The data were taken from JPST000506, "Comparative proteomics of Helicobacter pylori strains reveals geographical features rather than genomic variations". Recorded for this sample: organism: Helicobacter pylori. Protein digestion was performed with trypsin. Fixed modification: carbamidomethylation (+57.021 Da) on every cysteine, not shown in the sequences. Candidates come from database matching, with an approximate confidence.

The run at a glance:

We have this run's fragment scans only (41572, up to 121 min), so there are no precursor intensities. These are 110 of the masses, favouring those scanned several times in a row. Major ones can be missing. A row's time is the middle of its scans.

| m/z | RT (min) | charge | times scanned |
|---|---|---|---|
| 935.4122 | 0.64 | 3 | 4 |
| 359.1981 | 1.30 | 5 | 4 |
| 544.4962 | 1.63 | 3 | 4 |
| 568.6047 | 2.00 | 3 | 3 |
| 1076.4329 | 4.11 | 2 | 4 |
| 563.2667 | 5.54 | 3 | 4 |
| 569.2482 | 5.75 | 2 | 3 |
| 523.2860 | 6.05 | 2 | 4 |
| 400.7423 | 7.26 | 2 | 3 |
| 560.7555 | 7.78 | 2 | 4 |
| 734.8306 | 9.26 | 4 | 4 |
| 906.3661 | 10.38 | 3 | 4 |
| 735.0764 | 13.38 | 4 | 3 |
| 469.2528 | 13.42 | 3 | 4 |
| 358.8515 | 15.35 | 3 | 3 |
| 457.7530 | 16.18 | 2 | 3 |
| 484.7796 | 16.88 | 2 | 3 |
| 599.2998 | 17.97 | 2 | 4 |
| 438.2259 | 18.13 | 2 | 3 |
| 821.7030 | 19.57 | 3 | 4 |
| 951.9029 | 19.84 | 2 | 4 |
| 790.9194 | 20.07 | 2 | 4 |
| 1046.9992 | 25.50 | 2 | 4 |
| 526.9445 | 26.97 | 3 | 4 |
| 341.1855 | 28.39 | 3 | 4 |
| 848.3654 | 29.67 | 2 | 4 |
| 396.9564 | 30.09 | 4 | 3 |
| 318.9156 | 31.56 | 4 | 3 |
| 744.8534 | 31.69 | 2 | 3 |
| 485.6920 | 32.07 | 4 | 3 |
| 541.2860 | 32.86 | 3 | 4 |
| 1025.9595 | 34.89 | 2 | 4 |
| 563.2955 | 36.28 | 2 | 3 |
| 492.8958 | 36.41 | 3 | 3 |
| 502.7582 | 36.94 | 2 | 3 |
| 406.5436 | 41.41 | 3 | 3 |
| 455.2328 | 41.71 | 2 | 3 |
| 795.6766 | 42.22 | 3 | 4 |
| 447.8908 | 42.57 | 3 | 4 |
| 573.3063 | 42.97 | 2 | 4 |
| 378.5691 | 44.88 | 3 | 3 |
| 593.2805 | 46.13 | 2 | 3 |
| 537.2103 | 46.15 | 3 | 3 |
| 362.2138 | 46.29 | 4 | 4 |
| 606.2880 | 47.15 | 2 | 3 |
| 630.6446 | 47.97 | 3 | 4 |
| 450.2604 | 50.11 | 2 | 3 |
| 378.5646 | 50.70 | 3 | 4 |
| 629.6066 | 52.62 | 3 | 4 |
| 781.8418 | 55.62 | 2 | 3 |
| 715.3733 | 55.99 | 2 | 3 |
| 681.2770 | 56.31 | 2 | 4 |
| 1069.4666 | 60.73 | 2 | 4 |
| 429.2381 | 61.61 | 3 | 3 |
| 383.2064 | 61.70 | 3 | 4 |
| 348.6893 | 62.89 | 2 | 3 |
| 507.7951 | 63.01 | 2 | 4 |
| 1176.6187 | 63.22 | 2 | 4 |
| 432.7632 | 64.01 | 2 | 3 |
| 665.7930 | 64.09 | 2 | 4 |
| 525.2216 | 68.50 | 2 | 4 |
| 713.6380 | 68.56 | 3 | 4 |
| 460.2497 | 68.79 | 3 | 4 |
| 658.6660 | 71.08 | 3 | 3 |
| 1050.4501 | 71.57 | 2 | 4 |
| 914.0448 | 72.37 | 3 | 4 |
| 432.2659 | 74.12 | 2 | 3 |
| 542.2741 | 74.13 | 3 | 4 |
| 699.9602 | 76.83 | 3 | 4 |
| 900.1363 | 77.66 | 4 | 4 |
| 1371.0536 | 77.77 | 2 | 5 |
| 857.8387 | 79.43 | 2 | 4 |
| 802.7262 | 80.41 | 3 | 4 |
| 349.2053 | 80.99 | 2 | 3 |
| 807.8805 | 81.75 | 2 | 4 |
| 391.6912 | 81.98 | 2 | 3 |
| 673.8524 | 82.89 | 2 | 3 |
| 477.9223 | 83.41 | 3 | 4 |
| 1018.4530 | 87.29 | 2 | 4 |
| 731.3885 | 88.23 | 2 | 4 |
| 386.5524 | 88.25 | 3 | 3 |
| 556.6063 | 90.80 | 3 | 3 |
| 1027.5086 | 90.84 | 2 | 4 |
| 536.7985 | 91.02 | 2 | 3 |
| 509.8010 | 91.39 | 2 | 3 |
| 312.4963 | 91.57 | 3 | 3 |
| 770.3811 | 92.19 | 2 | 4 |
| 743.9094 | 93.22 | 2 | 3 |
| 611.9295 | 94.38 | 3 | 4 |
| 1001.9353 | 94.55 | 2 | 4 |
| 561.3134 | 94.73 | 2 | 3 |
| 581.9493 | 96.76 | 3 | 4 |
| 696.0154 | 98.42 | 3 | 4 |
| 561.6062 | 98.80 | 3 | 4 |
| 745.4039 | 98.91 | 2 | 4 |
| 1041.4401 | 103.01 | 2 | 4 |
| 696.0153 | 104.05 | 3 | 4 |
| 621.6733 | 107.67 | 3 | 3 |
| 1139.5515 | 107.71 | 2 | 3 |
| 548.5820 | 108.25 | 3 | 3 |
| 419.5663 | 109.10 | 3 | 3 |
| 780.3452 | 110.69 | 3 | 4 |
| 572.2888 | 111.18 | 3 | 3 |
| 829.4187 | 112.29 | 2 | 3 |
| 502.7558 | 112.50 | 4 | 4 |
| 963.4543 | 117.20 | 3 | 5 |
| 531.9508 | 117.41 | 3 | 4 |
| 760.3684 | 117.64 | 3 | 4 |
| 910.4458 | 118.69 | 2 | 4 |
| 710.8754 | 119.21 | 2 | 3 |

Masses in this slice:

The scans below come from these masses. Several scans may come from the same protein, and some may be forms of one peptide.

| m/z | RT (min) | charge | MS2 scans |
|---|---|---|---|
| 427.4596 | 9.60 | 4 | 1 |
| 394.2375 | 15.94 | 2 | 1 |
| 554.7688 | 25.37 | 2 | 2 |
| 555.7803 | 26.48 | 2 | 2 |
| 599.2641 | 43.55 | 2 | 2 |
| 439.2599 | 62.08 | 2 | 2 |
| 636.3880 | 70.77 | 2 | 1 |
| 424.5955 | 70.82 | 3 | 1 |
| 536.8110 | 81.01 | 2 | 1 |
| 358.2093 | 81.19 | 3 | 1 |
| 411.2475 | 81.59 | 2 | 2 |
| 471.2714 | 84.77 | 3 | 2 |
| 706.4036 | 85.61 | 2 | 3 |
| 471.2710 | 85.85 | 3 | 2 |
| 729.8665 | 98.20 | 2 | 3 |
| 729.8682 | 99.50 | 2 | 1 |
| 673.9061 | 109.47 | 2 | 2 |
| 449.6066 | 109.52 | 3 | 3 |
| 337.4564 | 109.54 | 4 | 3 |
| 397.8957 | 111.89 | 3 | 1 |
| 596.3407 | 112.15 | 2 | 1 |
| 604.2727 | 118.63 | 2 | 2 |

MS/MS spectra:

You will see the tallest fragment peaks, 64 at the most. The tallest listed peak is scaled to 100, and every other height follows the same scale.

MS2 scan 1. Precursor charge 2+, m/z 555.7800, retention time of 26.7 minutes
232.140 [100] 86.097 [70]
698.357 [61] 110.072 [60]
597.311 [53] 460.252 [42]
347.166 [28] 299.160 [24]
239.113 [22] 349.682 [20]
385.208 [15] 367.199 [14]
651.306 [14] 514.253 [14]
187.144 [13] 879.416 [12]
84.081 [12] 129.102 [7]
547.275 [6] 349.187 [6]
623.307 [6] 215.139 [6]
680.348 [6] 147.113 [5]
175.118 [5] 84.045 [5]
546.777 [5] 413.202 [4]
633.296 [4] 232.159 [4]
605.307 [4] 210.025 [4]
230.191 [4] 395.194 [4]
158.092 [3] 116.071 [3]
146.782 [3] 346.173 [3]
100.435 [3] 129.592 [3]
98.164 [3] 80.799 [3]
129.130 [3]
Best hit: [Gln->pyro-Glu]-QSTITHIDGR
Certainty: very strong, 99%
From: Large ribosomal subunit protein uL18 (rplR, P56043)
What each peak is:
232.140 [100][y2] 86.097 [70][Imm-L/I]
698.357 [61][y6] 110.072 [60][Imm-H]
597.311 [53][y5] 460.252 [42][y4]
347.166 [28][y3] 299.160 [24][y5++]
239.113 [22][internal TH] 349.682 [20][y6++]
385.208 [15][a4] 367.199 [14][n/a]
651.306 [14][b6] 514.253 [14][b5]
187.144 [13][internal TI-CO] 879.416 [12][b8]
84.081 [12][n/a] 129.102 [7][n/a]
547.275 [6][precursor-NH3++] 349.187 [6][n/a]
623.307 [6][n/a] 215.139 [6][internal TI]
680.348 [6][y6-H2O] 147.113 [5][n/a]
175.118 [5][y1] 84.045 [5][a1]
546.777 [5][precursor-H2O++] 413.202 [4][b4]
633.296 [4][b6-H2O] 232.159 [4][n/a]
605.307 [4][n/a] 210.025 [4][n/a]
230.191 [4][n/a] 395.194 [4][b4-H2O]
158.092 [3][y1-NH3] 116.071 [3][n/a]
146.782 [3][n/a] 346.173 [3][n/a]
100.435 [3][n/a] 129.592 [3][n/a]
98.164 [3][n/a] 80.799 [3][n/a]
129.130 [3][n/a]

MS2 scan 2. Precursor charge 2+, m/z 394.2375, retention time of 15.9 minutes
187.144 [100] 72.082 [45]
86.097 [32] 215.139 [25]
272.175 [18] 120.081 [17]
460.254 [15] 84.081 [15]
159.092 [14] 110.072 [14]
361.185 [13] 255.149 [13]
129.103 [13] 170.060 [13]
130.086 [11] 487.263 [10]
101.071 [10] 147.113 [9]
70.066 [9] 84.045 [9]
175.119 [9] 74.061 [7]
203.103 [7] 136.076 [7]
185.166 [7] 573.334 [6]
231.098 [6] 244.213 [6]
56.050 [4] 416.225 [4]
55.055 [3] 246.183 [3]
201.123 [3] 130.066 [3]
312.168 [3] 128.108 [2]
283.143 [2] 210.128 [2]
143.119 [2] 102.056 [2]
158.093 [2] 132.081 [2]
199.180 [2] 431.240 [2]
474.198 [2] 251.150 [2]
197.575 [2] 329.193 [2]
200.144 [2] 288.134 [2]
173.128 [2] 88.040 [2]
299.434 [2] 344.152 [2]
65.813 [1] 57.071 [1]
Best hit: unknown

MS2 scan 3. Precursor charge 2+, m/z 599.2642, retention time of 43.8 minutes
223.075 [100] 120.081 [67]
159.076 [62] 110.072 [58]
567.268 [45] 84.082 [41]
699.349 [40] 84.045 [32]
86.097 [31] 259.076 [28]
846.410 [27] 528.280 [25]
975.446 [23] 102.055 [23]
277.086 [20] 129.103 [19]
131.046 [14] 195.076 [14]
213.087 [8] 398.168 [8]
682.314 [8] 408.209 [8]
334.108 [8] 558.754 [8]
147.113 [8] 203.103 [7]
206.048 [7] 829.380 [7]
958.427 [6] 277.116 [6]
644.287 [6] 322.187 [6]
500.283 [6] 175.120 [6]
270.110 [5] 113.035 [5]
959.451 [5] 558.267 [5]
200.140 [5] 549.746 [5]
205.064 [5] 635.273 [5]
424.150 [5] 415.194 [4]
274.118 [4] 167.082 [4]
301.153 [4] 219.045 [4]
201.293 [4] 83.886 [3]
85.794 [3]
Best hit: KGDNLGNFEM[Oxidation]G
Certainty: very strong, 99%
From: Phosphatidylserine decarboxylase proenzyme (psd, O25911)
What each peak is:
223.075 [100][y2] 120.081 [67][Imm-F]
159.076 [62][y2-CH4SO] 110.072 [58][n/a]
567.268 [45][precursor-CH4SO++] 84.082 [41][Imm-K-NH3]
699.349 [40][b7] 84.045 [32][Imm-E-H2O]
86.097 [31][Imm-L/I] 259.076 [28][internal EM[Oxidation]-H2O]
846.410 [27][b8] 528.280 [25][b5]
975.446 [23][b9] 102.055 [23][Imm-E]
277.086 [20][internal EM[Oxidation]] 129.103 [19][n/a]
131.046 [14][n/a] 195.076 [14][n/a]
213.087 [8][n/a] 398.168 [8][b4-NH3]
682.314 [8][b7-NH3] 408.209 [8][n/a]
334.108 [8][y3-H2O] 558.754 [8][n/a]
147.113 [8][n/a] 203.103 [7][n/a]
206.048 [7][n/a] 829.380 [7][b8-NH3]
958.427 [6][b9-NH3] 277.116 [6][n/a]
644.287 [6][n/a] 322.187 [6][n/a]
500.283 [6][a5] 175.120 [6][n/a]
270.110 [5][n/a] 113.035 [5][n/a]
959.451 [5][n/a] 558.267 [5][n/a]
200.140 [5][n/a] 549.746 [5][n/a]
205.064 [5][y2-H2O] 635.273 [5][n/a]
424.150 [5][n/a] 415.194 [4][b4]
274.118 [4][n/a] 167.082 [4][n/a]
301.153 [4][b3] 219.045 [4][n/a]
201.293 [4][n/a] 83.886 [3][n/a]
85.794 [3][n/a]

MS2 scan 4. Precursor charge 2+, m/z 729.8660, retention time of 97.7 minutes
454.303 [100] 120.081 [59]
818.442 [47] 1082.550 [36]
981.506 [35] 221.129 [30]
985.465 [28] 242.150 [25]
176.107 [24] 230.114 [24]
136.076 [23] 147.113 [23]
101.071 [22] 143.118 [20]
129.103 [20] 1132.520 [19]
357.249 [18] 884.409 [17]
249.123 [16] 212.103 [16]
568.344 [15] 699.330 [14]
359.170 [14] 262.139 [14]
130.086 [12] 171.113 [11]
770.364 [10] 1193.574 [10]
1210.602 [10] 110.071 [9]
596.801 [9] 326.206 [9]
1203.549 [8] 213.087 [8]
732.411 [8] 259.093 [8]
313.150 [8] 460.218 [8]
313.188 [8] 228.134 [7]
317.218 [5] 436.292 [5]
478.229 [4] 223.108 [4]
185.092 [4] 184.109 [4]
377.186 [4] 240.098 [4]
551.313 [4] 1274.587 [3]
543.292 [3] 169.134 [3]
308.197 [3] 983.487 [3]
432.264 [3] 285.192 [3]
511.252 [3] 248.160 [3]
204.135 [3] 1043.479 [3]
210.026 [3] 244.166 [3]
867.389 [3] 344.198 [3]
Best hit: FTQTYSYNPPIK
Certainty: very strong, 99%
From: Phosphatidylserine decarboxylase proenzyme (psd, O25911)
What each peak is:
454.303 [100][y4] 120.081 [59][Imm-F]
818.442 [47][y7] 1082.550 [36][y9]
981.506 [35][y8] 221.129 [30][a2]
985.465 [28][n/a] 242.150 [25][n/a]
176.107 [24][n/a] 230.114 [24][internal TQ]
136.076 [23][Imm-Y] 147.113 [23][y1]
101.071 [22][Imm-Q] 143.118 [20][n/a]
129.103 [20][y1-H2O] 1132.520 [19][n/a]
357.249 [18][y3] 884.409 [17][n/a]
249.123 [16][b2] 212.103 [16][internal NP]
568.344 [15][y5] 699.330 [14][n/a]
359.170 [14][b3-H2O] 262.139 [14][n/a]
130.086 [12][y1-NH3] 171.113 [11][n/a]
770.364 [10][n/a] 1193.574 [10][y10-NH3]
1210.602 [10][y10] 110.071 [9][n/a]
596.801 [9][y10-H2O++] 326.206 [9][n/a]
1203.549 [8][n/a] 213.087 [8][n/a]
732.411 [8][n/a] 259.093 [8][n/a]
313.150 [8][n/a] 460.218 [8][b4-H2O]
313.188 [8][n/a] 228.134 [7][n/a]
317.218 [5][n/a] 436.292 [5][y4-H2O]
478.229 [4][b4] 223.108 [4][n/a]
185.092 [4][n/a] 184.109 [4][internal NP-CO]
377.186 [4][b3] 240.098 [4][n/a]
551.313 [4][y5-NH3] 1274.587 [3][n/a]
543.292 [3][n/a] 169.134 [3][n/a]
308.197 [3][internal PPI] 983.487 [3][n/a]
432.264 [3][n/a] 285.192 [3][n/a]
511.252 [3][n/a] 248.160 [3][n/a]
204.135 [3][n/a] 1043.479 [3][n/a]
210.026 [3][n/a] 244.166 [3][n/a]
867.389 [3][n/a] 344.198 [3][n/a]

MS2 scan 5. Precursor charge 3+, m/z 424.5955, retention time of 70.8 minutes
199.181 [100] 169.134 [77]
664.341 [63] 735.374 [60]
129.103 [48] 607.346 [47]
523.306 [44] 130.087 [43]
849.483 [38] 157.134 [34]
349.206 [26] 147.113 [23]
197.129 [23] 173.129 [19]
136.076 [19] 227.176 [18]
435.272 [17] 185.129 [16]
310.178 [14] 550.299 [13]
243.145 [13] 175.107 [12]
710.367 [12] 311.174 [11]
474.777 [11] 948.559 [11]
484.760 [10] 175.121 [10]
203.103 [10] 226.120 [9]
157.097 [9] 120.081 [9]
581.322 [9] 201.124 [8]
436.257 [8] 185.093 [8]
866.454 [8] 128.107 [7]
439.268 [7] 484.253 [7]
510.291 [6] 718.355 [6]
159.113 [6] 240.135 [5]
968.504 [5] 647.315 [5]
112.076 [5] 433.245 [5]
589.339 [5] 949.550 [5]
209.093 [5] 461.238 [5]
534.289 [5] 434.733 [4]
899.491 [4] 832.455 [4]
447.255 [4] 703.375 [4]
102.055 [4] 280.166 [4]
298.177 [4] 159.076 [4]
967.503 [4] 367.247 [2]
Best hit: LLPVNKPSLYK
Certainty: very strong, 99%
From: a variant or close relative of Phosphatidylserine decarboxylase proenzyme (psd, O25911)
What each peak is:
199.181 [100][a2] 169.134 [77][n/a]
664.341 [63][n/a] 735.374 [60][n/a]
129.103 [48][y1-H2O] 607.346 [47][y5]
523.306 [44][y9++] 130.087 [43][y1-NH3]
849.483 [38][y7] 157.134 [34][n/a]
349.206 [26][y9+++] 147.113 [23][y1]
197.129 [23][n/a] 173.129 [19][n/a]
136.076 [19][Imm-Y] 227.176 [18][b2]
435.272 [17][n/a] 185.129 [16][n/a]
310.178 [14][y2] 550.299 [13][n/a]
243.145 [13][n/a] 175.107 [12][n/a]
710.367 [12][n/a] 311.174 [11][internal PVN]
474.777 [11][y8++] 948.559 [11][y8]
484.760 [10][n/a] 175.121 [10][n/a]
203.103 [10][n/a] 226.120 [9][n/a]
157.097 [9][n/a] 120.081 [9][n/a]
581.322 [9][n/a] 201.124 [8][n/a]
436.257 [8][n/a] 185.093 [8][n/a]
866.454 [8][n/a] 128.107 [7][n/a]
439.268 [7][internal PVNK] 484.253 [7][n/a]
510.291 [6][y4] 718.355 [6][n/a]
159.113 [6][n/a] 240.135 [5][n/a]
968.504 [5][n/a] 647.315 [5][n/a]
112.076 [5][n/a] 433.245 [5][n/a]
589.339 [5][y5-H2O] 949.550 [5][n/a]
209.093 [5][n/a] 461.238 [5][internal PSLY]
534.289 [5][n/a] 434.733 [4][n/a]
899.491 [4][n/a] 832.455 [4][y7-NH3]
447.255 [4][n/a] 703.375 [4][n/a]
102.055 [4][n/a] 280.166 [4][internal PSL-H2O]
298.177 [4][internal PSL] 159.076 [4][n/a]
967.503 [4][n/a] 367.247 [2][n/a]

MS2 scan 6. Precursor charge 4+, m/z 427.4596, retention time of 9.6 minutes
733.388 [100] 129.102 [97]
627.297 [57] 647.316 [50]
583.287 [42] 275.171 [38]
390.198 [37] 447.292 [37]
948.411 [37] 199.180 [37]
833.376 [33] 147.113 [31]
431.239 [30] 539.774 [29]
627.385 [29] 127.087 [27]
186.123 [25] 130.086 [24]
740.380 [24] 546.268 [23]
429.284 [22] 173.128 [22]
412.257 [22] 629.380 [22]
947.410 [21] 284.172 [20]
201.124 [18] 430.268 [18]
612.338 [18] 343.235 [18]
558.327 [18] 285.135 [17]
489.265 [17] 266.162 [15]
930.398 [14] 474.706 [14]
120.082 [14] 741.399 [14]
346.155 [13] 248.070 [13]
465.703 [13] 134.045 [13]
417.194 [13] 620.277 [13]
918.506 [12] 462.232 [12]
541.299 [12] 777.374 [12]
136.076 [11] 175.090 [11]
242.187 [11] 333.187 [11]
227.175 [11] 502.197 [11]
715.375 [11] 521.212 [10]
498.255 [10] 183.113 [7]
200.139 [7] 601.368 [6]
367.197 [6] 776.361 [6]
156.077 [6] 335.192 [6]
Best hit: KITSQAMNGETDFHK
Certainty: very strong, 99%
From: Phosphoserine phosphatase (BIZ48_03130, A0A1Q9J9Z7)
What each peak is:
733.388 [100][n/a] 129.102 [97][y1-H2O]
627.297 [57][n/a] 647.316 [50][y5]
583.287 [42][n/a] 275.171 [38][n/a]
390.198 [37][n/a] 447.292 [37][n/a]
948.411 [37][n/a] 199.180 [37][n/a]
833.376 [33][y7] 147.113 [31][y1]
431.239 [30][y3] 539.774 [29][n/a]
627.385 [29][n/a] 127.087 [27][n/a]
186.123 [25][n/a] 130.086 [24][y1-NH3]
740.380 [24][n/a] 546.268 [23][y4]
429.284 [22][n/a] 173.128 [22][n/a]
412.257 [22][b4-H2O] 629.380 [22][n/a]
947.410 [21][n/a] 284.172 [20][y2]
201.124 [18][n/a] 430.268 [18][b4]
612.338 [18][b6-NH3] 343.235 [18][b3]
558.327 [18][b5] 285.135 [17][n/a]
489.265 [17][n/a] 266.162 [15][y2-H2O]
930.398 [14][y8-NH3] 474.706 [14][n/a]
120.082 [14][Imm-F] 741.399 [14][n/a]
346.155 [13][n/a] 248.070 [13][n/a]
465.703 [13][y8-NH3++] 134.045 [13][n/a]
417.194 [13][y7++] 620.277 [13][n/a]
918.506 [12][n/a] 462.232 [12][n/a]
541.299 [12][b5-NH3] 777.374 [12][n/a]
136.076 [11][n/a] 175.090 [11][n/a]
242.187 [11][b2] 333.187 [11][n/a]
227.175 [11][n/a] 502.197 [11][n/a]
715.375 [11][n/a] 521.212 [10][n/a]
498.255 [10][n/a] 183.113 [7][n/a]
200.139 [7][n/a] 601.368 [6][n/a]
367.197 [6][n/a] 776.361 [6][y6]
156.077 [6][n/a] 335.192 [6][n/a]

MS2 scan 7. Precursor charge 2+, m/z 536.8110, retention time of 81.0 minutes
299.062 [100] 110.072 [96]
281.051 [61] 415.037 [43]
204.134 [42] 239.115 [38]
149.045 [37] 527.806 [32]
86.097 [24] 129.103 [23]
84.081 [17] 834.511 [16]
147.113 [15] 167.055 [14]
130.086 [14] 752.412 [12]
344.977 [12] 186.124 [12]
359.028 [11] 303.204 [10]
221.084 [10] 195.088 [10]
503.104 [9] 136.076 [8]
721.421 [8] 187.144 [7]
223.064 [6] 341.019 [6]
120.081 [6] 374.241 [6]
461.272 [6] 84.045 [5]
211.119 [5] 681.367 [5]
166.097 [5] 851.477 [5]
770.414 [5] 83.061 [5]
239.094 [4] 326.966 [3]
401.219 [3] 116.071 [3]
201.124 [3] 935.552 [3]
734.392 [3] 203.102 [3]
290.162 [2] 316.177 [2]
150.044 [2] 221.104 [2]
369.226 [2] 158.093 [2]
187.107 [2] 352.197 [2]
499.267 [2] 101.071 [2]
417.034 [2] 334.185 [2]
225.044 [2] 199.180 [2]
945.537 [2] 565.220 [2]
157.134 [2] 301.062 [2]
Best hit: HTIFLSAVGK
Certainty: very strong, 99%
From: tRNA (guanine-N(1)-)-methyltransferase (trmD, O25766)
What each peak is:
299.062 [100][n/a] 110.072 [96][Imm-H]
281.051 [61][n/a] 415.037 [43][n/a]
204.134 [42][y2] 239.115 [38][b2]
149.045 [37][n/a] 527.806 [32][precursor-H2O++]
86.097 [24][Imm-L/I] 129.103 [23][y1-H2O]
84.081 [17][Imm-K-NH3] 834.511 [16][y8]
147.113 [15][y1] 167.055 [14][n/a]
130.086 [14][y1-NH3] 752.412 [12][b7-H2O]
344.977 [12][n/a] 186.124 [12][y2-H2O]
359.028 [11][n/a] 303.204 [10][y3]
221.084 [10][n/a] 195.088 [10][n/a]
503.104 [9][n/a] 136.076 [8][n/a]
721.421 [8][y7] 187.144 [7][n/a]
223.064 [6][n/a] 341.019 [6][n/a]
120.081 [6][Imm-F] 374.241 [6][y4]
461.272 [6][y5] 84.045 [5][n/a]
211.119 [5][a2] 681.367 [5][b6-H2O]
166.097 [5][n/a] 851.477 [5][b8-H2O]
770.414 [5][b7] 83.061 [5][n/a]
239.094 [4][n/a] 326.966 [3][n/a]
401.219 [3][n/a] 116.071 [3][n/a]
201.124 [3][internal LS] 935.552 [3][y9]
734.392 [3][n/a] 203.102 [3][n/a]
290.162 [2][n/a] 316.177 [2][n/a]
150.044 [2][n/a] 221.104 [2][b2-H2O]
369.226 [2][n/a] 158.093 [2][n/a]
187.107 [2][y2-NH3] 352.197 [2][b3]
499.267 [2][b4] 101.071 [2][n/a]
417.034 [2][n/a] 334.185 [2][b3-H2O]
225.044 [2][n/a] 199.180 [2][n/a]
945.537 [2][n/a] 565.220 [2][n/a]
157.134 [2][n/a] 301.062 [2][n/a]

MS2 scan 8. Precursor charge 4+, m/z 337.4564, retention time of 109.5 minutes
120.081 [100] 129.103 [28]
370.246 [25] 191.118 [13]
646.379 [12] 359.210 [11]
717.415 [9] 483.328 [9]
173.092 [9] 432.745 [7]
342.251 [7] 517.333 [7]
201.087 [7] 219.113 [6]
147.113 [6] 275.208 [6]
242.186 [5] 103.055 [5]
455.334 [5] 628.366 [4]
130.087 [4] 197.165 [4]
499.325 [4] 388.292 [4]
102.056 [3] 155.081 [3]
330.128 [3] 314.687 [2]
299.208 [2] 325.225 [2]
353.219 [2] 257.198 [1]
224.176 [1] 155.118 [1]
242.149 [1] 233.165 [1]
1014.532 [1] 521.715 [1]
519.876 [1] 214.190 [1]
Best hit: KLGALFAEELKK
Certainty: very strong, 99%
From: Large ribosomal subunit protein uL18 (rplR, P56043)
What each peak is:
120.081 [100][Imm-F] 129.103 [28][y1-H2O]
370.246 [25][b4] 191.118 [13][internal FA-CO]
646.379 [12][y5] 359.210 [11][y6++]
717.415 [9][y6] 483.328 [9][b5]
173.092 [9][internal AE-CO] 432.745 [7][y7++]
342.251 [7][a4] 517.333 [7][y4]
201.087 [7][internal AE] 219.113 [6][internal FA]
147.113 [6][y1] 275.208 [6][y2]
242.186 [5][b2] 103.055 [5][n/a]
455.334 [5][a5] 628.366 [4][y5-H2O]
130.087 [4][y1-NH3] 197.165 [4][n/a]
499.325 [4][y4-H2O] 388.292 [4][y3]
102.056 [3][Imm-E] 155.081 [3][n/a]
330.128 [3][internal AEE] 314.687 [2][y5-H2O++]
299.208 [2][b3] 325.225 [2][n/a]
353.219 [2][b4-NH3] 257.198 [1][y2-H2O]
224.176 [1][b2-H2O] 155.118 [1][n/a]
242.149 [1][internal LGA] 233.165 [1][b5-H2O++]
1014.532 [1][n/a] 521.715 [1][n/a]
519.876 [1][n/a] 214.190 [1][a2]

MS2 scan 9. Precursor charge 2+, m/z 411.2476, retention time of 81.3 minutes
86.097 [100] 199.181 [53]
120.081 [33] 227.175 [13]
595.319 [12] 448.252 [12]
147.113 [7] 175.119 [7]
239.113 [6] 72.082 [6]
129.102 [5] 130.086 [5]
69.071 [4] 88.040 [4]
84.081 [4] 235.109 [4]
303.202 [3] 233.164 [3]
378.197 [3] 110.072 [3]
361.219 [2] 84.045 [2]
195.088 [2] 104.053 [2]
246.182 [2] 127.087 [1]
Best hit: ILFSSVR
Certainty: strong, 95%
From: Acid--amine ligase YgiC (ygiC, A0AAD1G4H9)
What each peak is:
86.097 [100][Imm-L/I] 199.181 [53][a2]
120.081 [33][Imm-F] 227.175 [13][b2]
595.319 [12][y5] 448.252 [12][y4]
147.113 [7][n/a] 175.119 [7][y1]
239.113 [6][n/a] 72.082 [6][Imm-V]
129.102 [5][n/a] 130.086 [5][n/a]
69.071 [4][n/a] 88.040 [4][n/a]
84.081 [4][n/a] 235.109 [4][internal FS]
303.202 [3][n/a] 233.164 [3][n/a]
378.197 [3][n/a] 110.072 [3][n/a]
361.219 [2][y3] 84.045 [2][n/a]
195.088 [2][n/a] 104.053 [2][n/a]
246.182 [2][n/a] 127.087 [1][n/a]

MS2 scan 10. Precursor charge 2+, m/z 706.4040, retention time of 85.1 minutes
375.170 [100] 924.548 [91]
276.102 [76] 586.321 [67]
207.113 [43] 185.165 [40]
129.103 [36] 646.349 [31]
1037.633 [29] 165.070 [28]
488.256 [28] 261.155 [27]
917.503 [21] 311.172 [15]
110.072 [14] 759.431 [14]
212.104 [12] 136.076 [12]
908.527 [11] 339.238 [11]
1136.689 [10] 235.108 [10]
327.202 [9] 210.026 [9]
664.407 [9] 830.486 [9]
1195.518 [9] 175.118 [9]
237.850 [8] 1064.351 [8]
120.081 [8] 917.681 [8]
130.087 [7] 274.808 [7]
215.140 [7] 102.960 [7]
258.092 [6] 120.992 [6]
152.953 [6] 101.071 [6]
Best hit: M[Oxidation]QVIPLKPLDNK
Certainty: strong, 90%
From: Acid--amine ligase YgiC (ygiC, A0AAD1G4H9)
What each peak is:
375.170 [100][b3] 924.548 [91][y8]
276.102 [76][b2] 586.321 [67][y5]
207.113 [43][n/a] 185.165 [40][n/a]
129.103 [36][y1-H2O] 646.349 [31][n/a]
1037.633 [29][y9] 165.070 [28][n/a]
488.256 [28][b4] 261.155 [27][y2]
917.503 [21][n/a] 311.172 [15][b3-CH4SO]
110.072 [14][n/a] 759.431 [14][n/a]
212.104 [12][b2-CH4SO] 136.076 [12][n/a]
908.527 [11][n/a] 339.238 [11][internal PLK]
1136.689 [10][y10] 235.108 [10][n/a]
327.202 [9][n/a] 210.026 [9][n/a]
664.407 [9][n/a] 830.486 [9][n/a]
1195.518 [9][n/a] 175.118 [9][n/a]
237.850 [8][n/a] 1064.351 [8][n/a]
120.081 [8][n/a] 917.681 [8][n/a]
130.087 [7][y1-NH3] 274.808 [7][n/a]
215.140 [7][n/a] 102.960 [7][n/a]
258.092 [6][b2-H2O] 120.992 [6][n/a]
152.953 [6][n/a] 101.071 [6][Imm-Q]

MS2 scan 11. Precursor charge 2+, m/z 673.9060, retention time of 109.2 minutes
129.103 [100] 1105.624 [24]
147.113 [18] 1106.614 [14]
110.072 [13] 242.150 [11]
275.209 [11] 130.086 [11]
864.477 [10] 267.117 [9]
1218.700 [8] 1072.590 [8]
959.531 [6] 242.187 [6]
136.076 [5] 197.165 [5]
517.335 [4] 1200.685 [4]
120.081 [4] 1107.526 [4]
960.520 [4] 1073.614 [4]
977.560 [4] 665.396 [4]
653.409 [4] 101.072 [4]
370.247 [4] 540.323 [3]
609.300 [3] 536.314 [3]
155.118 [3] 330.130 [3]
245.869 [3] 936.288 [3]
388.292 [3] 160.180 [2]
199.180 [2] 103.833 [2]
The same neutral mass as scan 8, in a different charge state and at about the same time. Shared peaks include that scan's b2, b4, y1, y2, y3 and y4.
Best hit: KLGALFAEELKK
Certainty: very strong, 99%
From: Large ribosomal subunit protein uL18 (rplR, P56043)
What each peak is:
129.103 [100][y1-H2O] 1105.624 [24][y10]
147.113 [18][y1] 1106.614 [14][n/a]
110.072 [13][n/a] 242.150 [11][internal LGA]
275.209 [11][y2] 130.086 [11][y1-NH3]
864.477 [10][y7] 267.117 [9][n/a]
1218.700 [8][y11] 1072.590 [8][b10]
959.531 [6][b9] 242.187 [6][b2]
136.076 [5][n/a] 197.165 [5][n/a]
517.335 [4][y4] 1200.685 [4][b11]
120.081 [4][Imm-F] 1107.526 [4][n/a]
960.520 [4][n/a] 1073.614 [4][n/a]
977.560 [4][y8] 665.396 [4][precursor-NH3++]
653.409 [4][n/a] 101.072 [4][n/a]
370.247 [4][b4] 540.323 [3][n/a]
609.300 [3][n/a] 536.314 [3][n/a]
155.118 [3][n/a] 330.130 [3][internal AEE]
245.869 [3][n/a] 936.288 [3][n/a]
388.292 [3][y3] 160.180 [2][n/a]
199.180 [2][n/a] 103.833 [2][n/a]

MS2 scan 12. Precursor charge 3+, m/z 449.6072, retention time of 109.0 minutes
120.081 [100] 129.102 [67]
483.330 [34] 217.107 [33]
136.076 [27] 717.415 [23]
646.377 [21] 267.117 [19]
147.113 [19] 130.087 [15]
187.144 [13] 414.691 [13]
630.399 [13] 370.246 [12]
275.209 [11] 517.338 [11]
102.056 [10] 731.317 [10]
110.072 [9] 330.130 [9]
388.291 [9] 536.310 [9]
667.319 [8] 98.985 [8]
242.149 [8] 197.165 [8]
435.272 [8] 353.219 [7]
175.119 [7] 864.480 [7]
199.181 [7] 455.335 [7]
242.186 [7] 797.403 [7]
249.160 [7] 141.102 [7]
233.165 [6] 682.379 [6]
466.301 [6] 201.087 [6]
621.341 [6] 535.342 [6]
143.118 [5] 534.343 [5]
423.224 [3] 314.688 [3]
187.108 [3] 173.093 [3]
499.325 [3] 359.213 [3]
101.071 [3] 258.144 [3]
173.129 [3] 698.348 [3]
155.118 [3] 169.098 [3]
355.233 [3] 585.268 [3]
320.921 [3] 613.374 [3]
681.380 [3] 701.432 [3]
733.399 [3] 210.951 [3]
Same neutral mass as scan 11, at another charge and at about the same time. The peaks in common include that scan's b2, b4, y1, y2, y3, y4 and y7.
Best hit: KLGALFAEELKK
Certainty: very strong, 99%
From: Large ribosomal subunit protein uL18 (rplR, P56043)
What each peak is:
120.081 [100][Imm-F] 129.102 [67][y1-H2O]
483.330 [34][b5] 217.107 [33][n/a]
136.076 [27][n/a] 717.415 [23][y6]
646.377 [21][y5] 267.117 [19][n/a]
147.113 [19][y1] 130.087 [15][y1-NH3]
187.144 [13][n/a] 414.691 [13][n/a]
630.399 [13][b6] 370.246 [12][b4]
275.209 [11][y2] 517.338 [11][y4]
102.056 [10][Imm-E] 731.317 [10][n/a]
110.072 [9][n/a] 330.130 [9][internal AEE]
388.291 [9][y3] 536.310 [9][n/a]
667.319 [8][n/a] 98.985 [8][n/a]
242.149 [8][internal LGA] 197.165 [8][n/a]
435.272 [8][n/a] 353.219 [7][b4-NH3]
175.119 [7][n/a] 864.480 [7][y7]
199.181 [7][n/a] 455.335 [7][a5]
242.186 [7][b2] 797.403 [7][n/a]
249.160 [7][n/a] 141.102 [7][b3-H2O++]
233.165 [6][b5-H2O++] 682.379 [6][n/a]
466.301 [6][b5-NH3] 201.087 [6][internal AE]
621.341 [6][n/a] 535.342 [6][n/a]
143.118 [5][n/a] 534.343 [5][n/a]
423.224 [3][n/a] 314.688 [3][y5-H2O++]
187.108 [3][n/a] 173.093 [3][internal AE-CO]
499.325 [3][y4-H2O] 359.213 [3][y6++]
101.071 [3][n/a] 258.144 [3][n/a]
173.129 [3][n/a] 698.348 [3][n/a]
155.118 [3][n/a] 169.098 [3][n/a]
355.233 [3][internal LGAL] 585.268 [3][n/a]
320.921 [3][n/a] 613.374 [3][b6-NH3]
681.380 [3][n/a] 701.432 [3][b7]
733.399 [3][n/a] 210.951 [3][n/a]

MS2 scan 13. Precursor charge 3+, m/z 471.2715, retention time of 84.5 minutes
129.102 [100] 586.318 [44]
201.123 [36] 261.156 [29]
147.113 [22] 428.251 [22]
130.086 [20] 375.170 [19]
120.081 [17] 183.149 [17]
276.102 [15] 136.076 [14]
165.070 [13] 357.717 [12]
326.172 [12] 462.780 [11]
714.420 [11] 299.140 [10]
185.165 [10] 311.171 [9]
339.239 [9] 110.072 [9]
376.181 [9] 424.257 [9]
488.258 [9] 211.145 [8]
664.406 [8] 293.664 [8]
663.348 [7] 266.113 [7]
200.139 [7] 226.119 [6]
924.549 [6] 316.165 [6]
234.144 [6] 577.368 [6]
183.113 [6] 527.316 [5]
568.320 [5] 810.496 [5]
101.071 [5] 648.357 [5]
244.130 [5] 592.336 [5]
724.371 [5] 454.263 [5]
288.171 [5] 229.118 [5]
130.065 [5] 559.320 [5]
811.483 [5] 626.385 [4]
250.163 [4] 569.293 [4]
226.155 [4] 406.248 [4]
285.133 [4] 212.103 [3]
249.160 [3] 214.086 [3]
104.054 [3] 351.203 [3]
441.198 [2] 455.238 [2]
Same neutral mass as scan 10, in a different charge state. Shared peaks include that scan's b2, b3, b4, y2, y5 and y8.
Best hit: M[Oxidation]QVIPLKPLDNK
Certainty: very strong, 99%
From: Acid--amine ligase YgiC (ygiC, A0AAD1G4H9)
What each peak is:
129.102 [100][y1-H2O] 586.318 [44][y5]
201.123 [36][n/a] 261.156 [29][y2]
147.113 [22][y1] 428.251 [22][n/a]
130.086 [20][y1-NH3] 375.170 [19][b3]
120.081 [17][n/a] 183.149 [17][n/a]
276.102 [15][b2] 136.076 [14][n/a]
165.070 [13][n/a] 357.717 [12][y6++]
326.172 [12][internal PLD] 462.780 [11][y8++]
714.420 [11][y6] 299.140 [10][n/a]
185.165 [10][n/a] 311.171 [9][b3-CH4SO]
339.239 [9][internal PLK] 110.072 [9][n/a]
376.181 [9][y3] 424.257 [9][b4-CH4SO]
488.258 [9][b4] 211.145 [8][n/a]
664.406 [8][internal PLKPLD] 293.664 [8][y5++]
663.348 [7][n/a] 266.113 [7][n/a]
200.139 [7][n/a] 226.119 [6][n/a]
924.549 [6][y8] 316.165 [6][n/a]
234.144 [6][n/a] 577.368 [6][n/a]
183.113 [6][n/a] 527.316 [5][n/a]
568.320 [5][n/a] 810.496 [5][n/a]
101.071 [5][Imm-Q] 648.357 [5][n/a]
244.130 [5][y2-NH3] 592.336 [5][n/a]
724.371 [5][n/a] 454.263 [5][y8-NH3++]
288.171 [5][n/a] 229.118 [5][n/a]
130.065 [5][n/a] 559.320 [5][n/a]
811.483 [5][n/a] 626.385 [4][n/a]
250.163 [4][n/a] 569.293 [4][y5-NH3]
226.155 [4][n/a] 406.248 [4][n/a]
285.133 [4][n/a] 212.103 [3][b2-CH4SO]
249.160 [3][n/a] 214.086 [3][n/a]
104.054 [3][Imm-M] 351.203 [3][n/a]
441.198 [2][n/a] 455.238 [2][n/a]

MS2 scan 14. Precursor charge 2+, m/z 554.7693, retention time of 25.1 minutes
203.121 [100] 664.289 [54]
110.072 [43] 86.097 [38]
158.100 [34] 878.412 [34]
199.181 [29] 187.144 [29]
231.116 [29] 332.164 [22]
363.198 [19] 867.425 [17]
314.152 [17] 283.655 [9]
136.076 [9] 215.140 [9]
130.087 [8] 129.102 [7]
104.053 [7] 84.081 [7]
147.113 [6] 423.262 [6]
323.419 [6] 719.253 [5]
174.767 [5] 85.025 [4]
Best hit: MVTLGEDTSR
Certainty: strong, 90%
From: Acid--amine ligase YgiC (ygiC, A0AAD1G4H9)
What each peak is:
203.121 [100][a2] 664.289 [54][y6]
110.072 [43][n/a] 86.097 [38][Imm-L/I]
158.100 [34][n/a] 878.412 [34][n/a]
199.181 [29][n/a] 187.144 [29][internal TL-CO]
231.116 [29][b2] 332.164 [22][b3]
363.198 [19][y3] 867.425 [17][n/a]
314.152 [17][b3-H2O] 283.655 [9][n/a]
136.076 [9][n/a] 215.140 [9][internal TL]
130.087 [8][n/a] 129.102 [7][n/a]
104.053 [7][Imm-M] 84.081 [7][n/a]
147.113 [6][n/a] 423.262 [6][n/a]
323.419 [6][n/a] 719.253 [5][n/a]
174.767 [5][n/a] 85.025 [4][n/a]

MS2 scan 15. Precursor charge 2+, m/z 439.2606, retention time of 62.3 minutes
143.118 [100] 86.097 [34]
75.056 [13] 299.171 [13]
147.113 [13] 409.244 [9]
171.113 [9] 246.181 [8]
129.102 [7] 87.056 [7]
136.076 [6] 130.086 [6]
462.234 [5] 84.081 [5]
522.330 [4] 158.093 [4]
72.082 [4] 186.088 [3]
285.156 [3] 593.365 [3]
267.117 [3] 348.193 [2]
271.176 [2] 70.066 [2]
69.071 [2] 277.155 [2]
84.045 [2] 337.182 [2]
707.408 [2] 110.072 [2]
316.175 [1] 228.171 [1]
Best hit: GINALYVK
Certainty: very strong, 99%
From: Phosphatidylserine decarboxylase proenzyme (psd, O25911)
What each peak is:
143.118 [100][a2] 86.097 [34][Imm-L/I]
75.056 [13][n/a] 299.171 [13][internal INA]
147.113 [13][y1] 409.244 [9][y3]
171.113 [9][b2] 246.181 [8][y2]
129.102 [7][y1-H2O] 87.056 [7][Imm-N]
136.076 [6][Imm-Y] 130.086 [6][y1-NH3]
462.234 [5][internal NALY] 84.081 [5][Imm-K-NH3]
522.330 [4][y4] 158.093 [4][internal NA-CO]
72.082 [4][Imm-V] 186.088 [3][internal NA]
285.156 [3][b3] 593.365 [3][y5]
267.117 [3][n/a] 348.193 [2][internal ALY]
271.176 [2][n/a] 70.066 [2][n/a]
69.071 [2][n/a] 277.155 [2][internal LY]
84.045 [2][n/a] 337.182 [2][n/a]
707.408 [2][y6] 110.072 [2][n/a]
316.175 [1][n/a] 228.171 [1][y2-H2O]

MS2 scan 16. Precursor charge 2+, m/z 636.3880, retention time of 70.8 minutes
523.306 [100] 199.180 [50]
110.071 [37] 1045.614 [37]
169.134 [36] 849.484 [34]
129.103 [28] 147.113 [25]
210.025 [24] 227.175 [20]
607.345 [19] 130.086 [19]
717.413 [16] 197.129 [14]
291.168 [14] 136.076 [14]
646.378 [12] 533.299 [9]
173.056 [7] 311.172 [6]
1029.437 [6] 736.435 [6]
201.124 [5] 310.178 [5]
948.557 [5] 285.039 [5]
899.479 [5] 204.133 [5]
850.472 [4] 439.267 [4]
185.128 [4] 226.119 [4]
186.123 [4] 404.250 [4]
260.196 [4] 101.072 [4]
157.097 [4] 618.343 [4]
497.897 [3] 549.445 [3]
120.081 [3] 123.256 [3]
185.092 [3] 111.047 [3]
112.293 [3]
The same neutral mass as scan 5, in a different charge state and at about the same time. Shared peaks include scan 5's b2, y1, y2, y5, y7, y8 and y9++.
Best hit: LLPVNKPSLYK
Certainty: very strong, 99%
From: a variant or close relative of Phosphatidylserine decarboxylase proenzyme (psd, O25911)
What each peak is:
523.306 [100][y9++] 199.180 [50][a2]
110.071 [37][n/a] 1045.614 [37][y9]
169.134 [36][internal PV-CO] 849.484 [34][y7]
129.103 [28][y1-H2O] 147.113 [25][y1]
210.025 [24][n/a] 227.175 [20][b2]
607.345 [19][y5] 130.086 [19][y1-NH3]
717.413 [16][n/a] 197.129 [14][internal PV]
291.168 [14][n/a] 136.076 [14][Imm-Y]
646.378 [12][n/a] 533.299 [9][n/a]
173.056 [7][n/a] 311.172 [6][internal PVN]
1029.437 [6][n/a] 736.435 [6][n/a]
201.124 [5][internal SL] 310.178 [5][y2]
948.557 [5][y8] 285.039 [5][n/a]
899.479 [5][n/a] 204.133 [5][n/a]
850.472 [4][n/a] 439.267 [4][internal PVNK]
185.128 [4][n/a] 226.119 [4][n/a]
186.123 [4][n/a] 404.250 [4][n/a]
260.196 [4][n/a] 101.072 [4][n/a]
157.097 [4][internal PS-CO] 618.343 [4][n/a]
497.897 [3][n/a] 549.445 [3][n/a]
120.081 [3][n/a] 123.256 [3][n/a]
185.092 [3][internal PS] 111.047 [3][n/a]
112.293 [3][n/a]

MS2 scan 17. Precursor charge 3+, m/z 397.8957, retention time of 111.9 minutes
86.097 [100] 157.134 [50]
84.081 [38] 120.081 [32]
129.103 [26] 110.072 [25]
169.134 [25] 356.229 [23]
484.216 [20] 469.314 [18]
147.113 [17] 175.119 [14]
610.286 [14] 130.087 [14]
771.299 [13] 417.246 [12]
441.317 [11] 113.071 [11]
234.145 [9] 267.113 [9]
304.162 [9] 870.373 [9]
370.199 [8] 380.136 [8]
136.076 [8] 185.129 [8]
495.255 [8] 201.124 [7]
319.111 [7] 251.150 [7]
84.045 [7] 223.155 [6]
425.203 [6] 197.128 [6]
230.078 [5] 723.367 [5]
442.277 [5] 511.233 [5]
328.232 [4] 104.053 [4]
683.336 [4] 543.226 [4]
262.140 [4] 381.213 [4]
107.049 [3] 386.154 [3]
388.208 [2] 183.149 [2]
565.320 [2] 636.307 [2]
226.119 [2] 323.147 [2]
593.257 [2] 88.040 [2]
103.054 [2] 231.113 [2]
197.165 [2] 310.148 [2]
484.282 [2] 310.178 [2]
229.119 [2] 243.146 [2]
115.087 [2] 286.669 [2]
Best hit: KGGLILDNFSK
Certainty: very strong, 99%
From: Acid--amine ligase YgiC (ygiC, A0AAD1G4H9)
What each peak is:
86.097 [100][Imm-L/I] 157.134 [50][n/a]
84.081 [38][Imm-K-NH3] 120.081 [32][Imm-F]
129.103 [26][y1-H2O] 110.072 [25][n/a]
169.134 [25][n/a] 356.229 [23][b4]
484.216 [20][n/a] 469.314 [18][b5]
147.113 [17][y1] 175.119 [14][n/a]
610.286 [14][y5] 130.087 [14][y1-NH3]
771.299 [13][n/a] 417.246 [12][n/a]
441.317 [11][a5] 113.071 [11][b3-H2O++]
234.145 [9][y2] 267.113 [9][n/a]
304.162 [9][n/a] 870.373 [9][n/a]
370.199 [8][n/a] 380.136 [8][n/a]
136.076 [8][n/a] 185.129 [8][n/a]
495.255 [8][y4] 201.124 [7][n/a]
319.111 [7][n/a] 251.150 [7][n/a]
84.045 [7][n/a] 223.155 [6][n/a]
425.203 [6][n/a] 197.128 [6][n/a]
230.078 [5][n/a] 723.367 [5][y6]
442.277 [5][n/a] 511.233 [5][n/a]
328.232 [4][a4] 104.053 [4][n/a]
683.336 [4][n/a] 543.226 [4][n/a]
262.140 [4][n/a] 381.213 [4][y3]
107.049 [3][n/a] 386.154 [3][n/a]
388.208 [2][n/a] 183.149 [2][n/a]
565.320 [2][n/a] 636.307 [2][n/a]
226.119 [2][b3-NH3] 323.147 [2][n/a]
593.257 [2][y5-NH3] 88.040 [2][Imm-D]
103.054 [2][n/a] 231.113 [2][n/a]
197.165 [2][n/a] 310.148 [2][n/a]
484.282 [2][n/a] 310.178 [2][n/a]
229.119 [2][n/a] 243.146 [2][b3]
115.087 [2][n/a] 286.669 [2][n/a]

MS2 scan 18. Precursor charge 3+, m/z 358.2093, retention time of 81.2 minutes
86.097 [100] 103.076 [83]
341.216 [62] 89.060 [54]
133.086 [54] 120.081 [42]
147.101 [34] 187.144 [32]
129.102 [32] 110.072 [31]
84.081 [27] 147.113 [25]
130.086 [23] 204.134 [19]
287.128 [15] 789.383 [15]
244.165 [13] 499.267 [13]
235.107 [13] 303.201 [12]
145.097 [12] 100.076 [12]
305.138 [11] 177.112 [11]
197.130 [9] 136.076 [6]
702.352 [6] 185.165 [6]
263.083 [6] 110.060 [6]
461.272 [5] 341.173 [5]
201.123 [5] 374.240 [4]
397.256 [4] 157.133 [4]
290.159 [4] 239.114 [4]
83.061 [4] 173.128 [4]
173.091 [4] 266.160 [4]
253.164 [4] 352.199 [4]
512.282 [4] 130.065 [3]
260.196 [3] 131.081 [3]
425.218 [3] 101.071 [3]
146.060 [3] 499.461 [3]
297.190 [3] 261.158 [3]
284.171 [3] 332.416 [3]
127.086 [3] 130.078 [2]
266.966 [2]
The same neutral mass as scan 7, in a different charge state and at about the same time. Shared peaks include scan 7's b2, b3, b4, y1, y2, y3, y4 and y5.
Best hit: HTIFLSAVGK
Certainty: very strong, 99%
From: tRNA (guanine-N(1)-)-methyltransferase (trmD, O25766)
What each peak is:
86.097 [100][Imm-L/I] 103.076 [83][n/a]
341.216 [62][n/a] 89.060 [54][n/a]
133.086 [54][n/a] 120.081 [42][Imm-F]
147.101 [34][n/a] 187.144 [32][n/a]
129.102 [32][y1-H2O] 110.072 [31][Imm-H]
84.081 [27][Imm-K-NH3] 147.113 [25][y1]
130.086 [23][y1-NH3] 204.134 [19][y2]
287.128 [15][n/a] 789.383 [15][n/a]
244.165 [13][n/a] 499.267 [13][b4]
235.107 [13][n/a] 303.201 [12][y3]
145.097 [12][n/a] 100.076 [12][n/a]
305.138 [11][n/a] 177.112 [11][n/a]
197.130 [9][n/a] 136.076 [6][n/a]
702.352 [6][n/a] 185.165 [6][n/a]
263.083 [6][n/a] 110.060 [6][n/a]
461.272 [5][y5] 341.173 [5][n/a]
201.123 [5][n/a] 374.240 [4][y4]
397.256 [4][n/a] 157.133 [4][n/a]
290.159 [4][n/a] 239.114 [4][b2]
83.061 [4][n/a] 173.128 [4][n/a]
173.091 [4][n/a] 266.160 [4][n/a]
253.164 [4][n/a] 352.199 [4][b3]
512.282 [4][n/a] 130.065 [3][n/a]
260.196 [3][n/a] 131.081 [3][n/a]
425.218 [3][n/a] 101.071 [3][n/a]
146.060 [3][n/a] 499.461 [3][n/a]
297.190 [3][n/a] 261.158 [3][n/a]
284.171 [3][n/a] 332.416 [3][n/a]
127.086 [3][n/a] 130.078 [2][n/a]
266.966 [2][n/a]

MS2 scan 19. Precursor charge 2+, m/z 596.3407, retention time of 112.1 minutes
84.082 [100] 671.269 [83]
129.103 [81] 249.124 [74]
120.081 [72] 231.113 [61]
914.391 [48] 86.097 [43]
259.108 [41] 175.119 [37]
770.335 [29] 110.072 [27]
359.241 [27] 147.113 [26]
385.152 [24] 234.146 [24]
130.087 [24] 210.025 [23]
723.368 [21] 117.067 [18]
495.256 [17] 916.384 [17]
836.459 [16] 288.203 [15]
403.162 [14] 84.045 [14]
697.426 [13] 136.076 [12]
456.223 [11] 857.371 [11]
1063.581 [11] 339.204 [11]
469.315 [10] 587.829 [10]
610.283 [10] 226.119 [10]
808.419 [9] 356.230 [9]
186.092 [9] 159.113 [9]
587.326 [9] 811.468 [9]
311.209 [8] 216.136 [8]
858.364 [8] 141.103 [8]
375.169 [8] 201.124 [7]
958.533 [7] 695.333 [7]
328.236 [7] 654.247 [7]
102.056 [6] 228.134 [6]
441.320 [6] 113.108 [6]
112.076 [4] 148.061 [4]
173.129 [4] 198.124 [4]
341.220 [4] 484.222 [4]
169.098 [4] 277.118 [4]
Same neutral mass as scan 17, in a different charge state and at about the same time. Shared peaks include scan 17's b4, b5, y1, y2, y4, y5 and y6.
Best hit: KGGLILDNFSK
Certainty: very strong, 99%
From: Acid--amine ligase YgiC (ygiC, A0AAD1G4H9)
What each peak is:
84.082 [100][Imm-K-NH3] 671.269 [83][n/a]
129.103 [81][y1-H2O] 249.124 [74][n/a]
120.081 [72][Imm-F] 231.113 [61][n/a]
914.391 [48][n/a] 86.097 [43][Imm-L/I]
259.108 [41][n/a] 175.119 [37][n/a]
770.335 [29][n/a] 110.072 [27][n/a]
359.241 [27][n/a] 147.113 [26][y1]
385.152 [24][n/a] 234.146 [24][y2]
130.087 [24][y1-NH3] 210.025 [23][n/a]
723.368 [21][y6] 117.067 [18][n/a]
495.256 [17][y4] 916.384 [17][n/a]
836.459 [16][y7] 288.203 [15][n/a]
403.162 [14][n/a] 84.045 [14][n/a]
697.426 [13][b7] 136.076 [12][n/a]
456.223 [11][n/a] 857.371 [11][n/a]
1063.581 [11][y10] 339.204 [11][b4-NH3]
469.315 [10][b5] 587.829 [10][precursor-NH3++]
610.283 [10][y5] 226.119 [10][b3-NH3]
808.419 [9][n/a] 356.230 [9][b4]
186.092 [9][n/a] 159.113 [9][n/a]
587.326 [9][n/a] 811.468 [9][b8]
311.209 [8][n/a] 216.136 [8][y2-H2O]
858.364 [8][n/a] 141.103 [8][n/a]
375.169 [8][n/a] 201.124 [7][n/a]
958.533 [7][b9] 695.333 [7][n/a]
328.236 [7][a4] 654.247 [7][n/a]
102.056 [6][n/a] 228.134 [6][internal GGL]
441.320 [6][a5] 113.108 [6][n/a]
112.076 [4][n/a] 148.061 [4][n/a]
173.129 [4][n/a] 198.124 [4][n/a]
341.220 [4][internal GGLI] 484.222 [4][n/a]
169.098 [4][b2-NH3] 277.118 [4][n/a]

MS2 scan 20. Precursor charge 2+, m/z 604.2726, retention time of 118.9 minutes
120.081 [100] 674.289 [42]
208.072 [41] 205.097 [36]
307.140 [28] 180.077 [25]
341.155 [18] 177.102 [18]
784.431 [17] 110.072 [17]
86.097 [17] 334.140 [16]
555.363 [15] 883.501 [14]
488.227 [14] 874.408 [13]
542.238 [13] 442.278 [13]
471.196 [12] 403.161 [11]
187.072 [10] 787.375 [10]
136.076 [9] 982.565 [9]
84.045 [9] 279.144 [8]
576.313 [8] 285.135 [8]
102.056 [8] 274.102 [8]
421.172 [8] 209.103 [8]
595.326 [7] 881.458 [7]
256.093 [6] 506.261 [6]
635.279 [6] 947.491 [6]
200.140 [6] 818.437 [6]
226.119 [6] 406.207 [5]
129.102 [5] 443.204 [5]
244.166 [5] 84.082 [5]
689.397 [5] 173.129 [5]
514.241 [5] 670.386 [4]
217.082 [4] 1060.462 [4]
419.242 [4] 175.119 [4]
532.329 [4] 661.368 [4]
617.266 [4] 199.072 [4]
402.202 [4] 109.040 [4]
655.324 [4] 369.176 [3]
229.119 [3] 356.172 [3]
Best hit: FGESIGEFHAN
Certainty: very strong, 99%
From: Phosphatidylserine decarboxylase proenzyme (psd, O25911)
What each peak is:
120.081 [100][Imm-F] 674.289 [42][y6]
208.072 [41][n/a] 205.097 [36][b2]
307.140 [28][n/a] 180.077 [25][n/a]
341.155 [18][y3] 177.102 [18][a2]
784.431 [17][n/a] 110.072 [17][Imm-H]
86.097 [17][Imm-L/I] 334.140 [16][b3]
555.363 [15][n/a] 883.501 [14][n/a]
488.227 [14][y4] 874.408 [13][y8]
542.238 [13][n/a] 442.278 [13][n/a]
471.196 [12][y4-NH3] 403.161 [11][b4-H2O]
187.072 [10][y2-NH3] 787.375 [10][y7]
136.076 [9][n/a] 982.565 [9][n/a]
84.045 [9][Imm-E-H2O] 279.144 [8][n/a]
576.313 [8][n/a] 285.135 [8][internal FH]
102.056 [8][Imm-E] 274.102 [8][internal GES]
421.172 [8][b4] 209.103 [8][internal HA]
595.326 [7][n/a] 881.458 [7][n/a]
256.093 [6][internal GES-H2O] 506.261 [6][n/a]
635.279 [6][n/a] 947.491 [6][n/a]
200.140 [6][n/a] 818.437 [6][n/a]
226.119 [6][n/a] 406.207 [5][n/a]
129.102 [5][n/a] 443.204 [5][n/a]
244.166 [5][n/a] 84.082 [5][n/a]
689.397 [5][n/a] 173.129 [5][n/a]
514.241 [5][n/a] 670.386 [4][n/a]
217.082 [4][internal ES] 1060.462 [4][y10]
419.242 [4][n/a] 175.119 [4][n/a]
532.329 [4][n/a] 661.368 [4][n/a]
617.266 [4][y5] 199.072 [4][internal ES-H2O]
402.202 [4][n/a] 109.040 [4][n/a]
655.324 [4][n/a] 369.176 [3][n/a]
229.119 [3][n/a] 356.172 [3][internal FHA]

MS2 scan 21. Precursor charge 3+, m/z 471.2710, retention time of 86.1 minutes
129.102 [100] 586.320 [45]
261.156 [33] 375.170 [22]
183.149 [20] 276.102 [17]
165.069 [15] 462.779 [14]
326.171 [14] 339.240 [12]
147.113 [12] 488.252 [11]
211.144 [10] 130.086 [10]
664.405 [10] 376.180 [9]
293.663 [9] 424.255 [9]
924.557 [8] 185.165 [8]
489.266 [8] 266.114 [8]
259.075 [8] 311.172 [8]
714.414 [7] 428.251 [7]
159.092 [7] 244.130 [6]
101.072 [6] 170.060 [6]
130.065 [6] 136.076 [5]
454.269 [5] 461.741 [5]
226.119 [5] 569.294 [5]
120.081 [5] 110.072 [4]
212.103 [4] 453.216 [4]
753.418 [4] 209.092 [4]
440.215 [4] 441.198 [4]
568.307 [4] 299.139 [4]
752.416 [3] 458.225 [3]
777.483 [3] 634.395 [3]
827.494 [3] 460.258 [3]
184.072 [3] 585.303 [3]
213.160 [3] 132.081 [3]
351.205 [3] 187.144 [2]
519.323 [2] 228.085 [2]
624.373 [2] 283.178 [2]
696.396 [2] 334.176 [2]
The same precursor as scan 13, but 2 min later. The peaks in common include that scan's y1, y2, y3, y5, y5++, y6, y8 and y8++.
Best hit: M[Oxidation]QVIPLKPLDNK
Certainty: very strong, 99%
From: Acid--amine ligase YgiC (ygiC, A0AAD1G4H9)
What each peak is:
129.102 [100][y1-H2O] 586.320 [45][y5]
261.156 [33][y2] 375.170 [22][b3]
183.149 [20][internal IP-CO] 276.102 [17][b2]
165.069 [15][n/a] 462.779 [14][y8++]
326.171 [14][internal PLD] 339.240 [12][internal PLK]
147.113 [12][y1] 488.252 [11][b4]
211.144 [10][internal IP] 130.086 [10][y1-NH3]
664.405 [10][internal PLKPLD] 376.180 [9][y3]
293.663 [9][y5++] 424.255 [9][b4-CH4SO]
924.557 [8][y8] 185.165 [8][internal VI-CO]
489.266 [8][y4] 266.114 [8][n/a]
259.075 [8][b2-NH3] 311.172 [8][b3-CH4SO]
714.414 [7][y6] 428.251 [7][n/a]
159.092 [7][n/a] 244.130 [6][y2-NH3]
101.072 [6][Imm-Q] 170.060 [6][n/a]
130.065 [6][n/a] 136.076 [5][n/a]
454.269 [5][y8-NH3++] 461.741 [5][n/a]
226.119 [5][n/a] 569.294 [5][y5-NH3]
120.081 [5][n/a] 110.072 [4][n/a]
212.103 [4][b2-CH4SO] 453.216 [4][n/a]
753.418 [4][n/a] 209.092 [4][n/a]
440.215 [4][internal PLDN] 441.198 [4][n/a]
568.307 [4][y5-H2O] 299.139 [4][n/a]
752.416 [3][n/a] 458.225 [3][n/a]
777.483 [3][n/a] 634.395 [3][b6-CH4SO]
827.494 [3][y7] 460.258 [3][a4]
184.072 [3][n/a] 585.303 [3][b5]
213.160 [3][internal VI] 132.081 [3][n/a]
351.205 [3][n/a] 187.144 [2][n/a]
519.323 [2][y9++] 228.085 [2][n/a]
624.373 [2][y11-NH3++] 283.178 [2][n/a]
696.396 [2][y6-H2O] 334.176 [2][n/a]

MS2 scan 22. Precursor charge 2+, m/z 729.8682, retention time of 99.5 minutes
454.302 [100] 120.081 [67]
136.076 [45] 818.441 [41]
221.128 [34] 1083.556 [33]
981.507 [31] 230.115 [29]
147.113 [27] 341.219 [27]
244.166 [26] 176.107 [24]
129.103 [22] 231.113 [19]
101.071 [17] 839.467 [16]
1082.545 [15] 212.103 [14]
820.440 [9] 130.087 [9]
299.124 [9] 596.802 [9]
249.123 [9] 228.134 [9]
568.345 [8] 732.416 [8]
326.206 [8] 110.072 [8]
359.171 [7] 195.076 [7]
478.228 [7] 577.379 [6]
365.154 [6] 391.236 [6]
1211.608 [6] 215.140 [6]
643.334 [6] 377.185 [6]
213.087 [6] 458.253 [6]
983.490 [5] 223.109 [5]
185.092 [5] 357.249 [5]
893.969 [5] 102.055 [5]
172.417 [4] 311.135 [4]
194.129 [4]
The same precursor as scan 4, but 2 min later. The peaks in common include scan 4's b4, y1, y3, y4, y5, y7, y8 and y9.
Best hit: FTQTYSYNPPIK
Certainty: very strong, 99%
From: Phosphatidylserine decarboxylase proenzyme (psd, O25911)
What each peak is:
454.302 [100][y4] 120.081 [67][Imm-F]
136.076 [45][Imm-Y] 818.441 [41][y7]
221.128 [34][a2] 1083.556 [33][n/a]
981.507 [31][y8] 230.115 [29][internal TQ]
147.113 [27][y1] 341.219 [27][n/a]
244.166 [26][n/a] 176.107 [24][n/a]
129.103 [22][y1-H2O] 231.113 [19][b2-H2O]
101.071 [17][Imm-Q] 839.467 [16][n/a]
1082.545 [15][y9] 212.103 [14][internal NP]
820.440 [9][n/a] 130.087 [9][y1-NH3]
299.124 [9][n/a] 596.802 [9][y10-H2O++]
249.123 [9][b2] 228.134 [9][n/a]
568.345 [8][y5] 732.416 [8][n/a]
326.206 [8][n/a] 110.072 [8][n/a]
359.171 [7][b3-H2O] 195.076 [7][n/a]
478.228 [7][b4] 577.379 [6][n/a]
365.154 [6][n/a] 391.236 [6][n/a]
1211.608 [6][n/a] 215.140 [6][n/a]
643.334 [6][n/a] 377.185 [6][b3]
213.087 [6][n/a] 458.253 [6][n/a]
983.490 [5][n/a] 223.109 [5][n/a]
185.092 [5][n/a] 357.249 [5][y3]
893.969 [5][n/a] 102.055 [5][n/a]
172.417 [4][n/a] 311.135 [4][n/a]
194.129 [4][n/a]

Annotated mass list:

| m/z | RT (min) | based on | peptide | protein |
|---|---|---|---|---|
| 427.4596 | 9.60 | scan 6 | KITSQAMNGETDFHK | Phosphoserine phosphatase (A0A1Q9J9Z7) |
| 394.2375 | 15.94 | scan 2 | no label | - |
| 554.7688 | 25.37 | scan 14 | MVTLGEDTSR | ygiC |
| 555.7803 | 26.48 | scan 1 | [Gln->pyro-Glu]-QSTITHIDGR | rplR |
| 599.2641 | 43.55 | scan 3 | KGDNLGNFEM[Oxidation]G | psd |
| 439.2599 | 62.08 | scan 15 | GINALYVK | psd |
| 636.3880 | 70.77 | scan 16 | LLPVNKPSLYK | a variant or close relative of psd |
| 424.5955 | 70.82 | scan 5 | LLPVNKPSLYK | a variant or close relative of psd |
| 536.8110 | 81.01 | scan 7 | HTIFLSAVGK | trmD |
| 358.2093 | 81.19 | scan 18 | HTIFLSAVGK | trmD |
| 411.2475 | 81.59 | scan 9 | ILFSSVR | ygiC |
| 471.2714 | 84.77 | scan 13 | M[Oxidation]QVIPLKPLDNK | ygiC |
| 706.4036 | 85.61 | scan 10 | M[Oxidation]QVIPLKPLDNK | ygiC |
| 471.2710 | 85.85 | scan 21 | M[Oxidation]QVIPLKPLDNK | ygiC |
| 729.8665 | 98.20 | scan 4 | FTQTYSYNPPIK | psd |
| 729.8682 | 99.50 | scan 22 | FTQTYSYNPPIK | psd |
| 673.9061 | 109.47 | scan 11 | KLGALFAEELKK | rplR |
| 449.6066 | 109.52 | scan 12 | KLGALFAEELKK | rplR |
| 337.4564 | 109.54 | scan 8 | KLGALFAEELKK | rplR |
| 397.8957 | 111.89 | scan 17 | KGGLILDNFSK | ygiC |
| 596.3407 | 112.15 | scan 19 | KGGLILDNFSK | ygiC |
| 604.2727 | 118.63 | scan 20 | FGESIGEFHAN | psd |

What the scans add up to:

- Scans 1, 8, 11 and 12: 2 peptides of Large ribosomal subunit protein uL18 (rplR, P56043). These scans cover residues 53-62 and 75-86 of its 119 residues.
- Scans 3, 4, 5, 15, 16, 20 and 22: 5 peptides of Phosphatidylserine decarboxylase proenzyme (psd, O25911) or of its close relatives.
- Scans 9, 10, 13, 14, 17, 19 and 21: 4 peptides of Acid--amine ligase YgiC (ygiC, A0AAD1G4H9). These scans cover residues 1-12, 159-168, 178-184 and 373-383 of its 390 residues.